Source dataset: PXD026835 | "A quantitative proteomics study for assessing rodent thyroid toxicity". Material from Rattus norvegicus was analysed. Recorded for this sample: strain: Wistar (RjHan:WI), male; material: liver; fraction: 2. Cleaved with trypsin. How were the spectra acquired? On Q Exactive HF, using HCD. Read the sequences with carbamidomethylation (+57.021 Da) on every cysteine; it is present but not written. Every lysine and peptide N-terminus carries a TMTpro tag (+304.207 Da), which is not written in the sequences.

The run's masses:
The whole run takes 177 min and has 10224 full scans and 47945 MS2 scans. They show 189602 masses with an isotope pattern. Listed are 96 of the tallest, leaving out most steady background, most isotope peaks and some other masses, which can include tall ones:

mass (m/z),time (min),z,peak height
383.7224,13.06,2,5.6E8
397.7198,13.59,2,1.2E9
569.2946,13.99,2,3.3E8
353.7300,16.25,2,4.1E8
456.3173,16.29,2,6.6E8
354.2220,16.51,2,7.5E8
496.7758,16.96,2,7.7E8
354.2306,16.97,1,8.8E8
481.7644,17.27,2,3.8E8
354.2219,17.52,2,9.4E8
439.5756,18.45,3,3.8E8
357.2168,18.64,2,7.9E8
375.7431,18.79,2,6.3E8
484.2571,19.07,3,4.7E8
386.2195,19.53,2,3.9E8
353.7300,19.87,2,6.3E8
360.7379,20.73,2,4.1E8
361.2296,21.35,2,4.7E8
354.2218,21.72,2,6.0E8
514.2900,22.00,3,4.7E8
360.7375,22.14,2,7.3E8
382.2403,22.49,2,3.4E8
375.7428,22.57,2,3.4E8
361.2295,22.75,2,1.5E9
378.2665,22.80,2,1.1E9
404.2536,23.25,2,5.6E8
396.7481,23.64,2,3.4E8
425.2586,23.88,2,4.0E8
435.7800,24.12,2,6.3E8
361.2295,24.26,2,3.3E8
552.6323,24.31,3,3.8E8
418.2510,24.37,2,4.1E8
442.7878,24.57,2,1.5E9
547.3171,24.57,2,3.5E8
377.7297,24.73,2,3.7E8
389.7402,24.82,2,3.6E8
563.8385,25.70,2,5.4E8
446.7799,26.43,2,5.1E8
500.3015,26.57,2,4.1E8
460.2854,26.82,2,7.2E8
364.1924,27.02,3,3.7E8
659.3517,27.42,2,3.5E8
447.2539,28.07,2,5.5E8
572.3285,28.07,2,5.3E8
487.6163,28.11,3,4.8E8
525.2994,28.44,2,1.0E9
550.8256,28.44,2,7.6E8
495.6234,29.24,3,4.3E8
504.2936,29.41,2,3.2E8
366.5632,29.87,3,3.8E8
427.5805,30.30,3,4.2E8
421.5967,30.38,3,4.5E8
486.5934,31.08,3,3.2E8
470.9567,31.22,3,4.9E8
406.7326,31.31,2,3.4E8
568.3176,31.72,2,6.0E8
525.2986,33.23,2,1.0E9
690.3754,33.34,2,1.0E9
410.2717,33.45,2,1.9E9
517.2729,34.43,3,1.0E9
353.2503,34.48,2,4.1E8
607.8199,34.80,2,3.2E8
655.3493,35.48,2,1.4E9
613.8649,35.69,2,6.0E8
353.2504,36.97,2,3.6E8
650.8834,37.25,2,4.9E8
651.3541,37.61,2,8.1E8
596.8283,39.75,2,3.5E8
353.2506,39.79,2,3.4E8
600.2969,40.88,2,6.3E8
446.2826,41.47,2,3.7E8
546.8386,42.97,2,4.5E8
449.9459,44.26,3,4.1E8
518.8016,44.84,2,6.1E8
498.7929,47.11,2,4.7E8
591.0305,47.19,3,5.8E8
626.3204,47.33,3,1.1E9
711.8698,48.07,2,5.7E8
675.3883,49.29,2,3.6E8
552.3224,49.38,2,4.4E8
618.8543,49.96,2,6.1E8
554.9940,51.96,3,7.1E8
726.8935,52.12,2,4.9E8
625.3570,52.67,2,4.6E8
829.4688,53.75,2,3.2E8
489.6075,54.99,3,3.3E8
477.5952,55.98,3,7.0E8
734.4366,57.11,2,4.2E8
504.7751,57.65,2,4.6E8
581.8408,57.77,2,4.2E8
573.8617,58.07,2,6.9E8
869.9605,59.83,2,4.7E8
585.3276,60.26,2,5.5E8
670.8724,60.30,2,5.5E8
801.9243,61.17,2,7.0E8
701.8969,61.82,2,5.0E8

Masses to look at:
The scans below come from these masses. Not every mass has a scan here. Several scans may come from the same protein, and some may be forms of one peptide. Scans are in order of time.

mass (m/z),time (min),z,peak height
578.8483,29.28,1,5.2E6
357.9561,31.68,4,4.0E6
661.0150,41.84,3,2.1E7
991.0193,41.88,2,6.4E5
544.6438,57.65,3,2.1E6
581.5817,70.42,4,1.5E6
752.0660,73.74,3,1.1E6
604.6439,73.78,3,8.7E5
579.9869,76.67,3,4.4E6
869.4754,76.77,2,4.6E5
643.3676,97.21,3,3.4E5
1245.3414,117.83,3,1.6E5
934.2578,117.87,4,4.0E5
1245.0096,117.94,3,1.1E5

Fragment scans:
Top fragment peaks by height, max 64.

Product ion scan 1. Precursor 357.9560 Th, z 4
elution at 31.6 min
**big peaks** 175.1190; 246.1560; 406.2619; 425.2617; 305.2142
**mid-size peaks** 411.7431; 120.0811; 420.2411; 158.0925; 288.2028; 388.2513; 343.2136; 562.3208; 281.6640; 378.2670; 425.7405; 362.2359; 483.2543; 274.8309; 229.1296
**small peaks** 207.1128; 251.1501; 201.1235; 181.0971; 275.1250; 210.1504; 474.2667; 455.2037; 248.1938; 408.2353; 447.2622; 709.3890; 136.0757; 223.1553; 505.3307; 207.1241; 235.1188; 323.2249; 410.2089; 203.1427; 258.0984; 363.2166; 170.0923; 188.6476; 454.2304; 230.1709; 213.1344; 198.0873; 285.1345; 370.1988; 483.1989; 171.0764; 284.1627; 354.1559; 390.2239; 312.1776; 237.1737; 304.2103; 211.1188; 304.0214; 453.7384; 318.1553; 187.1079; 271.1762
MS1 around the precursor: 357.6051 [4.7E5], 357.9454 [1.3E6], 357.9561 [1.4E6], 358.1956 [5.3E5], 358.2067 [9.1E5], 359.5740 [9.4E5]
Ranked matches:
1. TVQSFHHLR	0.99
Source protein: Sterol-4-alpha-carboxylate 3-dehydrogenase, decarboxylating (Nsdhl, Q5PPL3)
Matched peaks: imm F = 120.0811, y1-NH3 = 158.0925, y1 = 175.1190, y3++ = 213.1344, y2-NH3 = 271.1762, y4++ = 281.6640, y2 = 288.2028, intact tag = 305.2142, a1 = 378.2670, b1 = 406.2619, y3-NH3 = 408.2353, y3 = 425.2617, y7-H2O++ = 453.7384, y7-NH3++ = 454.2304, b2 = 505.3307, y4 = 562.3208, y5 = 709.3890

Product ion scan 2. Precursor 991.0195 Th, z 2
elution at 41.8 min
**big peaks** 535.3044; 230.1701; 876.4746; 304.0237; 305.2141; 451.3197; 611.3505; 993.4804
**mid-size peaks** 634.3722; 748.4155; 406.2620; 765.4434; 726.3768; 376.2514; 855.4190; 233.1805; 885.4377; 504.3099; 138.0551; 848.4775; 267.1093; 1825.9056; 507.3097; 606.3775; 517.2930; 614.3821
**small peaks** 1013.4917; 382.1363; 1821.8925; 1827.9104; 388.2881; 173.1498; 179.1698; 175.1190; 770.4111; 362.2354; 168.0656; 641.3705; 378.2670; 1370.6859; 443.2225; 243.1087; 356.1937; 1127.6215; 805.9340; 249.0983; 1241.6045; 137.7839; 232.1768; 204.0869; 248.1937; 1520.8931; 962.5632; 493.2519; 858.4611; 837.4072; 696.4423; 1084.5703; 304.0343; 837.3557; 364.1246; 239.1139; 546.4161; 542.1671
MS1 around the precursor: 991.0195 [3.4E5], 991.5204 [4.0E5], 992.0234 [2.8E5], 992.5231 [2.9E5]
Ranked matches:
1. TEVNQIHEDCK	0.99
Source protein: Alanine--glyoxylate aminotransferase 2, mitochondrial (Agxt2, Q64565)
Matched peaks: internal-HE-CO = 239.1139, internal-NQ = 243.1087, internal-HE-H2O = 249.0983, internal-HE = 267.1093, intact tag = 305.2141, internal-NQI = 356.1937, internal-HED-H2O = 364.1246, a1 = 378.2670, internal-HED = 382.1363, b1 = 406.2620, y1 = 451.3197, internal-NQIH = 493.2519, a2 = 507.3097, b2-H2O = 517.2930, b2 = 535.3044, internal-HEDC = 542.1671, a3 = 606.3775, y2 = 611.3505, b3 = 634.3722, y3 = 726.3768, b4 = 748.4155, y4-H2O = 837.4072, a5 = 848.4775, y4 = 855.4190, b5-H2O = 858.4611, b5 = 876.4746, b9 = 1370.6859

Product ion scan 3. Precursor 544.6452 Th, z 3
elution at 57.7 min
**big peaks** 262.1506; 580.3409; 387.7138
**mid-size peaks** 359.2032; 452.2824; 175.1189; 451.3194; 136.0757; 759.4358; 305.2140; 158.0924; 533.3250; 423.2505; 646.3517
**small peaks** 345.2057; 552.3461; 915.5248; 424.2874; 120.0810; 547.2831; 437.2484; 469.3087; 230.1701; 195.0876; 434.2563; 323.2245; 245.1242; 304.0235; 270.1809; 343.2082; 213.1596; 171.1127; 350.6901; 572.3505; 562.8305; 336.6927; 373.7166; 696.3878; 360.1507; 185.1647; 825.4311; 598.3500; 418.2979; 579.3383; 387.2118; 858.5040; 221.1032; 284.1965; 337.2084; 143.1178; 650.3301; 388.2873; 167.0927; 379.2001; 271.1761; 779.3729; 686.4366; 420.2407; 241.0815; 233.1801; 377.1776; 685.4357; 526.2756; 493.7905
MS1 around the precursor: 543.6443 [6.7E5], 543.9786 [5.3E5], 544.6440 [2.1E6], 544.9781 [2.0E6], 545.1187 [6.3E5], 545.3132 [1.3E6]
Ranked matches:
1. FQHGVIVAVDSR	0.99
Source protein: Proteasome subunit beta type-8 (Psmb8, P28064)
Matched peaks: imm F = 120.0810, internal-VA-CO = 143.1178, y1-NH3 = 158.0924, internal-HG-CO = 167.0927, internal-VA = 171.1127, y1 = 175.1189, internal-VI-CO = 185.1647, internal-HG = 195.0876, internal-VI = 213.1596, y2-NH3 = 245.1242, y2 = 262.1506, internal-GVI = 270.1809, internal-IVA = 284.1965, intact tag = 305.2140, b3-NH3++ = 350.6901, b3++ = 359.2032, y3-NH3 = 360.1507, y3 = 377.1776, b4-NH3++ = 379.2001, b4++ = 387.7138, a1 = 424.2874, b5++ = 437.2484, b1 = 452.2824, b6++ = 493.7905, y5 = 547.2831, a2 = 552.3461, b2 = 580.3409, y6 = 646.3517, y7 = 759.4358, y8 = 858.5040, y9 = 915.5248

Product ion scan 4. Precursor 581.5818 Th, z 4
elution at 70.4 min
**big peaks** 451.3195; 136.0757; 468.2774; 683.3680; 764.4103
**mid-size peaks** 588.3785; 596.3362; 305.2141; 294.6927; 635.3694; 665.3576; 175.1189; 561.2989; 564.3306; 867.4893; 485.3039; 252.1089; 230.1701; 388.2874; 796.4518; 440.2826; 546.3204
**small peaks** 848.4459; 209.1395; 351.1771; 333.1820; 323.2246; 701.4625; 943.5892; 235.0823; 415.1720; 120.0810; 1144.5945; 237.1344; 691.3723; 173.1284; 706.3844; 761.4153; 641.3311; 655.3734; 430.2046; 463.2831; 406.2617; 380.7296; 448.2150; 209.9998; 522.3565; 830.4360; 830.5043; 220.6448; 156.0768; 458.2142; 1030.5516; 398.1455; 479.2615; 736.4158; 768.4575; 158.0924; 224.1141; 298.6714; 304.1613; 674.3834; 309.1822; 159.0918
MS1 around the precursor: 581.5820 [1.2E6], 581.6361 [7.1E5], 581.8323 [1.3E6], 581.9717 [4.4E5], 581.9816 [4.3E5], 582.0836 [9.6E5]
Ranked matches:
1. YQSLAYNHVLEIHK	0.99
Source protein: Alanine--glyoxylate aminotransferase 2, mitochondrial (Agxt2, Q64565)
Matched peaks: imm Y = 136.0757, internal-HV-CO = 209.1395, internal-NH-CO = 224.1141, internal-HV = 237.1344, internal-NH = 252.1089, y2++ = 294.6927, intact tag = 305.2141, internal-NHV = 351.1771, internal-YNH = 415.1720, a1 = 440.2826, y1 = 451.3195, b1 = 468.2774, internal-HVLE = 479.2615, y2 = 588.3785, b2 = 596.3362, b8++ = 641.3311, a3 = 655.3734, b3-H2O = 665.3576, b3 = 683.3680, y3 = 701.4625, a4 = 768.4575, b4 = 796.4518, y4 = 830.5043, b5 = 867.4893, y5 = 943.5892, b6 = 1030.5516, b7 = 1144.5945

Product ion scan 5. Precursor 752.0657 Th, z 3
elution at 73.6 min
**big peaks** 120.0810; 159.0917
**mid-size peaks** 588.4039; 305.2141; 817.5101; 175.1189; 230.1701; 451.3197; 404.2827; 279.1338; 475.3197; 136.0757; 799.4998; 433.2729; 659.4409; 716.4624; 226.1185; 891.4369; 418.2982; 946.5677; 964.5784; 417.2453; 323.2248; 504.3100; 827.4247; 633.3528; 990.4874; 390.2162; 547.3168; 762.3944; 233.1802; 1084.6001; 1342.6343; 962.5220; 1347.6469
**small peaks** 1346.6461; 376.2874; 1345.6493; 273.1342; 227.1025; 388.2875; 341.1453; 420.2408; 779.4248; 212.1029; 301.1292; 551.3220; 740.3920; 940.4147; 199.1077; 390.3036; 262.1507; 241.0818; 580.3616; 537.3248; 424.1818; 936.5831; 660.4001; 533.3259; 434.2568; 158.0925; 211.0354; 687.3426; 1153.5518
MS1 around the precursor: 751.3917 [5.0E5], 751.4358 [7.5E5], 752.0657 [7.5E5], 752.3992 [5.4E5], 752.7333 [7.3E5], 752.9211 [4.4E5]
Ranked matches:
1. VALAGTFHYYSCEK	0.99
Source protein: Sterol-4-alpha-carboxylate 3-dehydrogenase, decarboxylating (Nsdhl, Q5PPL3)
Matched peaks: imm F = 120.0810, imm Y = 136.0757, internal-HY-CO = 273.1342, internal-HY = 301.1292, intact tag = 305.2141, a1 = 376.2874, b1 = 404.2827, y1 = 451.3197, b2 = 475.3197, b8++ = 551.3220, y2 = 580.3616, b3 = 588.4039, b4 = 659.4409, b5 = 716.4624, y3 = 740.3920, b6-H2O = 799.4998, b6 = 817.5101, y4 = 827.4247, a7 = 936.5831, b7-H2O = 946.5677, b7 = 964.5784, y5 = 990.4874, y6 = 1153.5518

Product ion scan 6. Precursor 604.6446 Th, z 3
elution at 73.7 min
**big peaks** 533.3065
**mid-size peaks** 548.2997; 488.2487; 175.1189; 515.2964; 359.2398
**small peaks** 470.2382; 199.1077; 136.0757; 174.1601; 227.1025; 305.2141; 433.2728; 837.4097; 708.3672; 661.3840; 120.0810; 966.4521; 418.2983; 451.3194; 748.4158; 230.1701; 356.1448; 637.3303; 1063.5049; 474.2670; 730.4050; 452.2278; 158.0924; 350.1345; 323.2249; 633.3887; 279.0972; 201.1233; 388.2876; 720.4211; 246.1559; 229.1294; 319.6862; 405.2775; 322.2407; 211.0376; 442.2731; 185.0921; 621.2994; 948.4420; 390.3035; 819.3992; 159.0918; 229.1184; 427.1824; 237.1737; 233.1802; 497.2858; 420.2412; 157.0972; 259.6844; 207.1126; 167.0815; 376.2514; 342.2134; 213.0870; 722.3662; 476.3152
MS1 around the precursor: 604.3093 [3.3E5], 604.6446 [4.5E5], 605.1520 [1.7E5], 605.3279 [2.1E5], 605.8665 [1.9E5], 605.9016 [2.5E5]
Ranked matches:
1. QDLSPEEAYDLAR picked at isotope +1	0.99
Source protein: Proteasome subunit beta type-8 (Psmb8, P28064)
Matched peaks: imm Y = 136.0757, y1-NH3 = 158.0924, y1 = 175.1189, y2-NH3 = 229.1294, y2 = 246.1559, intact tag = 305.2141, y3-NH3 = 342.2134, internal-AYD = 350.1345, internal-PEE = 356.1448, y3 = 359.2398, a1 = 405.2775, internal-PEEA = 427.1824, b1 = 433.2728, y4 = 474.2670, b2 = 548.2997, a3 = 633.3887, y5 = 637.3303, b3 = 661.3840, y6 = 708.3672, a4 = 720.4211, b4-H2O = 730.4050, b4 = 748.4158, y7-H2O = 819.3992, y7 = 837.4097, y8-H2O = 948.4420, y8 = 966.4521, y9 = 1063.5049

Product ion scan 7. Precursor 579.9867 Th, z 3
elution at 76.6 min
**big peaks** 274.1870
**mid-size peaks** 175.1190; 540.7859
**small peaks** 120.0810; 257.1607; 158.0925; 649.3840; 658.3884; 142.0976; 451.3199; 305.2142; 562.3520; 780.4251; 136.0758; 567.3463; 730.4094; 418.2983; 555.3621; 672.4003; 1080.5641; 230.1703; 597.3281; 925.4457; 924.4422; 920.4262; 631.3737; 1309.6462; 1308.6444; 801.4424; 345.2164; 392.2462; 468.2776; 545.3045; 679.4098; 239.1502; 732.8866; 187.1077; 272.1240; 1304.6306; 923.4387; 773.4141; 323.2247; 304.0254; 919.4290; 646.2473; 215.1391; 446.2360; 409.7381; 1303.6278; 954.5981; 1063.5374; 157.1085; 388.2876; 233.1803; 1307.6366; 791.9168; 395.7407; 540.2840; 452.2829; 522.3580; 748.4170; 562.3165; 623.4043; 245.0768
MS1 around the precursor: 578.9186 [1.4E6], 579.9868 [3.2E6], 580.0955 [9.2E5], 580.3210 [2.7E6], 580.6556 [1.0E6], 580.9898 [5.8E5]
Ranked matches:
1. LRDEFDIVGDVR	0.99
Source protein: Alanine--glyoxylate aminotransferase 2, mitochondrial (Agxt2, Q64565)
Matched peaks: imm F = 120.0810, y1-H2O = 157.1085, y1-NH3 = 158.0925, y1 = 175.1190, internal-DE = 245.0768, y2-NH3 = 257.1607, internal-VGD = 272.1240, y2 = 274.1870, intact tag = 305.2142, b3++ = 345.2164, b4++ = 409.7381, b1 = 418.2983, y4 = 446.2360, b6++ = 540.7859, y5 = 545.3045, b7++ = 597.3281, y6 = 658.3884, b3-NH3 = 672.4003, b10++ = 732.8866, y7 = 773.4141, b4-NH3 = 801.4424, b6-NH3 = 1063.5374, b6 = 1080.5641, y11-NH3 = 1303.6278, y11-NH3 13C = 1304.6306

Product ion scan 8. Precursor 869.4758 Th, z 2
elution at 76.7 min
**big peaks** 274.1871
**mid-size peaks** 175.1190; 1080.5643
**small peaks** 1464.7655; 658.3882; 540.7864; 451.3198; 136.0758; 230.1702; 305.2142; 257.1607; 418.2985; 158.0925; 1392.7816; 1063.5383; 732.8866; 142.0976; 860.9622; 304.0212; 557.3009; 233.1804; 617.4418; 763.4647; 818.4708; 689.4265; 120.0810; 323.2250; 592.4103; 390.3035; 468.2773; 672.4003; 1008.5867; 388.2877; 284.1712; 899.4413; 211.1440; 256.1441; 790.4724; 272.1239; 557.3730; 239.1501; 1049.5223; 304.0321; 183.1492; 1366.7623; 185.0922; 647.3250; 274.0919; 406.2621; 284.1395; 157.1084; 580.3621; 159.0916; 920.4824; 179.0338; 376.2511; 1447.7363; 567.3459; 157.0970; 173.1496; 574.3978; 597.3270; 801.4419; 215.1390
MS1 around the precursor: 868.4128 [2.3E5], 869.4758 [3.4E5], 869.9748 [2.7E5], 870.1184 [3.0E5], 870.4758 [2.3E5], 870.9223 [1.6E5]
Same neutral mass as scan 7, at another charge and at about the same time. Shared peaks include that scan's b1, b6, b6++, b7++, b10++, y1, y2 and y6.
Ranked matches:
1. LRDEFDIVGDVR	0.99
Source protein: Alanine--glyoxylate aminotransferase 2, mitochondrial (Agxt2, Q64565)
Matched peaks: imm F = 120.0810, internal-VG = 157.0970, y1-H2O = 157.1084, y1-NH3 = 158.0925, y1 = 175.1190, y2-NH3 = 257.1607, internal-VGD = 272.1239, y2 = 274.1871, intact tag = 305.2142, a1 = 390.3035, b1 = 418.2985, b6++ = 540.7864, b2-NH3 = 557.3730, b2 = 574.3978, b7++ = 597.3270, y6 = 658.3882, b3-NH3 = 672.4003, b3 = 689.4265, b10++ = 732.8866, a4 = 790.4724, b4-NH3 = 801.4419, b4 = 818.4708, prec-NH3++ = 860.9622, y8 = 920.4824, y9 = 1049.5223, b6-NH3 = 1063.5383, b6 = 1080.5643, b10-NH3 = 1447.7363, b10 = 1464.7655

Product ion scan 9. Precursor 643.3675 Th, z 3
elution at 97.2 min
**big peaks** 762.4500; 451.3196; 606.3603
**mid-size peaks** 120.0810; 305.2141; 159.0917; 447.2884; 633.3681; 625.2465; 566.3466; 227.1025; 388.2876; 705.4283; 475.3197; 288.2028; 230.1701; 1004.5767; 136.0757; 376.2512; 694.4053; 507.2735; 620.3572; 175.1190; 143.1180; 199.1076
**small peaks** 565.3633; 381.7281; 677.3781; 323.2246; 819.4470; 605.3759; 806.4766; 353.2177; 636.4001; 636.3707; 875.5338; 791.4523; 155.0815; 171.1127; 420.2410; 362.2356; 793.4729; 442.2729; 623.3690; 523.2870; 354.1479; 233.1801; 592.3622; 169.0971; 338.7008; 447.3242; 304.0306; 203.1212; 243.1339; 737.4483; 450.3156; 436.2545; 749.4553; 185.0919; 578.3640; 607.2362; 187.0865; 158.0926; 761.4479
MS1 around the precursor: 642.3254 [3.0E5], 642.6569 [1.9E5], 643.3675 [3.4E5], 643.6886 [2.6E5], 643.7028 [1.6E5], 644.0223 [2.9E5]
Ranked matches:
1. GLMVGIEMVQDK	0.99
Source protein: Alanine--glyoxylate aminotransferase 2, mitochondrial (Agxt2, Q64565)
Matched peaks: intact tag = 305.2141, y3-H2O++ = 338.7008, b1 = 362.2356, a2 = 447.3242, y1 = 451.3196, b2 = 475.3197, y2 = 566.3466, a3 = 578.3640, b3 = 606.3603, y3-NH3 = 677.3781, y3 = 694.4053, b4 = 705.4283, b5 = 762.4500, y4 = 793.4729, b6 = 875.5338, b7 = 1004.5767
Further peaks fit a co-eluting peptide: AAWWPEFTANK (3+), giving b2 = 447.2884, y2 = 565.3633, b3 = 633.3681, y3 = 636.4001, y4 = 737.4483, b4 = 819.4470

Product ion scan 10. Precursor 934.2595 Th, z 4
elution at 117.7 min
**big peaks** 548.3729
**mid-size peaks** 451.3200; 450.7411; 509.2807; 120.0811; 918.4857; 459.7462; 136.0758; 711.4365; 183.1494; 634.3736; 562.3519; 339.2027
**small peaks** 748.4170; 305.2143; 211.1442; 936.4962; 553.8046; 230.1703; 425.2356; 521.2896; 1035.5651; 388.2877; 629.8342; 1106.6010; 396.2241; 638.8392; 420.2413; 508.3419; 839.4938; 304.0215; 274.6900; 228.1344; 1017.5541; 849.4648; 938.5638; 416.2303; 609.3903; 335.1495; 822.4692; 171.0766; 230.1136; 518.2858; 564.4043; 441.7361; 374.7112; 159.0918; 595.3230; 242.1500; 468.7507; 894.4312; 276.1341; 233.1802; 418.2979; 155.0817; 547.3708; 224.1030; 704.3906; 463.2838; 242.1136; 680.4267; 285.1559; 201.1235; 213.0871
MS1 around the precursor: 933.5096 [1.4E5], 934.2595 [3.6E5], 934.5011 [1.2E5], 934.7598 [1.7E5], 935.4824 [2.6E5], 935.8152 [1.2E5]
Ranked matches:
1. DTLNTSVATSIAGFFAEPIQGVNGVVQYPK picked at isotope +2	0.70
2. DTLNTSVATSIAGFFAEPIQGVN[+0.9840]GVVQYPK picked at isotope +1	0.20
Source protein: Alanine--glyoxylate aminotransferase 2, mitochondrial (Agxt2, Q64565)
Matched peaks (best match): imm F = 120.0811, imm Y = 136.0758, internal-PI-CO = 183.1494, internal-SI = 201.1235, internal-PI = 211.1442, internal-LN = 228.1344, internal-IQ = 242.1500, y2++ = 274.6900, internal-AGF = 276.1341, internal-QGV = 285.1559, intact tag = 305.2143, internal-PIQ = 339.2027, internal-PIQG = 396.2241, b1 = 420.2413, y1 = 451.3200, b2 = 521.2896, y2 = 548.3729, b3 = 634.3736, y3 = 711.4365, b4 = 748.4170, y4-NH3 = 822.4692, y4 = 839.4938, b5 = 849.4648, b6-H2O = 918.4857, b6 = 936.4962, y5 = 938.5638, b7-H2O = 1017.5541, b7 = 1035.5651, b8 = 1106.6010

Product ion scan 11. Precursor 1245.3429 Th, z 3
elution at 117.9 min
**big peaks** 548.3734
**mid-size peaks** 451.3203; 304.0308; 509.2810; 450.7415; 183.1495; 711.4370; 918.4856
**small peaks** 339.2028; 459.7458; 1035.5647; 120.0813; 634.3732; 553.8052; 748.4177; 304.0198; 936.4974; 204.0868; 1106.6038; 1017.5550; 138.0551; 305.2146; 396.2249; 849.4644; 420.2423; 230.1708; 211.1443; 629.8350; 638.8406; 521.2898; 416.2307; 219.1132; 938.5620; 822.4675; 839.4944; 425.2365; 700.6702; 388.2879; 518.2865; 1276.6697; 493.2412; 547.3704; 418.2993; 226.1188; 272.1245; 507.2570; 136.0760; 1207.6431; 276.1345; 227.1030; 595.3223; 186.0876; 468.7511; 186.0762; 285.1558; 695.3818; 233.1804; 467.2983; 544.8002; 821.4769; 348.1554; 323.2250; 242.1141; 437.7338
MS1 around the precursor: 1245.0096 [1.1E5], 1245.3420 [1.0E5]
Ranked matches:
1. DTLNTSVATSIAGFFAEPIQGVNGVVQYPK picked at isotope +2	0.60
2. DTLNTSVATSIAGFFAEPIQGVN[+0.9840]GVVQYPK picked at isotope +1	0.25
Source protein: Alanine--glyoxylate aminotransferase 2, mitochondrial (Agxt2, Q64565)
Matched peaks (best match): imm F = 120.0813, imm Y = 136.0760, internal-PI-CO = 183.1495, internal-QG = 186.0876, internal-PI = 211.1443, internal-FA = 219.1132, internal-EP = 227.1030, internal-AGF = 276.1345, internal-QGV = 285.1558, intact tag = 305.2146, internal-PIQ = 339.2028, internal-FAE = 348.1554, internal-PIQG = 396.2249, b1 = 420.2423, y1 = 451.3203, b2 = 521.2898, y2 = 548.3734, b3 = 634.3732, y3 = 711.4370, b4 = 748.4177, y4-NH3 = 822.4675, y4 = 839.4944, b5 = 849.4644, b6-H2O = 918.4856, b6 = 936.4974, y5 = 938.5620, b7-H2O = 1017.5550, b7 = 1035.5647, b8 = 1106.6038, b9 = 1207.6431, b10-H2O = 1276.6697

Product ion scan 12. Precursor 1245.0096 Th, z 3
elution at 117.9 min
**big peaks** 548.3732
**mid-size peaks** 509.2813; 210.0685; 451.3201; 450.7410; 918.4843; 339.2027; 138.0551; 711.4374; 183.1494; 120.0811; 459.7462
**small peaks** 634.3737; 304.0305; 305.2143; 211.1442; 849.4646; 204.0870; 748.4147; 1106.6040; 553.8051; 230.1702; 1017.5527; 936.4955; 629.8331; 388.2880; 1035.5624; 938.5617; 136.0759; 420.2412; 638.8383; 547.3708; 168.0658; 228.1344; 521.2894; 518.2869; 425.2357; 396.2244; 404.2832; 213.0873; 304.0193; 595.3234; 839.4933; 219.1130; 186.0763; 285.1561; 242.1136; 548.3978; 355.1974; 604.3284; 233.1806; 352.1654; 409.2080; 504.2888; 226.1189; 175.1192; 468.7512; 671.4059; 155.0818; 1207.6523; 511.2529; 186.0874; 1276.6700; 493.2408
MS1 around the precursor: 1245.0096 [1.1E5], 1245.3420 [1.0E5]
Ranked matches:
1. DTLNTSVATSIAGFFAEPIQGVNGVVQYPK picked at isotope +1	0.80
2. DTLNTSVATSIAGFFAEPIQGVN[+0.9840]GVVQYPK	0.05
Source protein: Alanine--glyoxylate aminotransferase 2, mitochondrial (Agxt2, Q64565)
Matched peaks (best match): imm F = 120.0811, imm Y = 136.0759, internal-PI-CO = 183.1494, internal-QG = 186.0874, internal-PI = 211.1442, internal-FA = 219.1130, internal-LN = 228.1344, internal-QGV = 285.1561, intact tag = 305.2143, internal-PIQ = 339.2027, internal-GFF = 352.1654, internal-PIQG = 396.2244, b1 = 420.2412, y1 = 451.3201, b2 = 521.2894, y2 = 548.3732, b3 = 634.3737, y3 = 711.4374, b4 = 748.4147, y4 = 839.4933, b5 = 849.4646, b6-H2O = 918.4843, b6 = 936.4955, y5 = 938.5617, b7-H2O = 1017.5527, b7 = 1035.5624, b8 = 1106.6040, b9 = 1207.6523, b10-H2O = 1276.6700

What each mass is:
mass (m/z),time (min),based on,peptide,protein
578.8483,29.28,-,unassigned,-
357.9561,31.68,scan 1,TVQSFHHLR,Nsdhl
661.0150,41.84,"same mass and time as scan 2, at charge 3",TEVNQIHEDCK,Agxt2
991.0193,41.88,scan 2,TEVNQIHEDCK,Agxt2
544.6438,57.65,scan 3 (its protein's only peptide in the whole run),FQHGVIVAVDSR,Psmb8 (rests on one peptide)
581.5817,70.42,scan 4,YQSLAYNHVLEIHK,Agxt2
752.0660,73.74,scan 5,VALAGTFHYYSCEK,Nsdhl
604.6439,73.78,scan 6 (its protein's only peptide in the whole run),QDLSPEEAYDLAR picked at isotope +1,Psmb8 (rests on one peptide)
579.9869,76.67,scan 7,LRDEFDIVGDVR,Agxt2
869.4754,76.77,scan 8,LRDEFDIVGDVR,Agxt2
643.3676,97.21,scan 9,GLMVGIEMVQDK,Agxt2
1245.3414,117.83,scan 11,DTLNTSVATSIAGFFAEPIQGVNGVVQYPK picked at isotope +2 (uncertain),Agxt2
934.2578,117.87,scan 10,DTLNTSVATSIAGFFAEPIQGVNGVVQYPK picked at isotope +2 (uncertain),Agxt2
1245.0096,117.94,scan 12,DTLNTSVATSIAGFFAEPIQGVNGVVQYPK picked at isotope +1 (uncertain),Agxt2

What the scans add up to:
- Scans 1 and 5: 2 peptides of Sterol-4-alpha-carboxylate 3-dehydrogenase, decarboxylating (Nsdhl, Q5PPL3). These scans cover residues 318-331 and 351-359 of its 362 residues.
- Scans 2, 4, 7, 8, 9, 10, 11 and 12: 5 peptides of Alanine--glyoxylate aminotransferase 2, mitochondrial (Agxt2, Q64565). These scans cover residues 56-69, 269-298, 419-430, 433-444 and 453-463 of its 512 residues.
- Scans 3 and 6: 2 peptides of Proteasome subunit beta type-8 (Psmb8, P28064). These scans cover residues 80-91 and 217-229 of its 276 residues.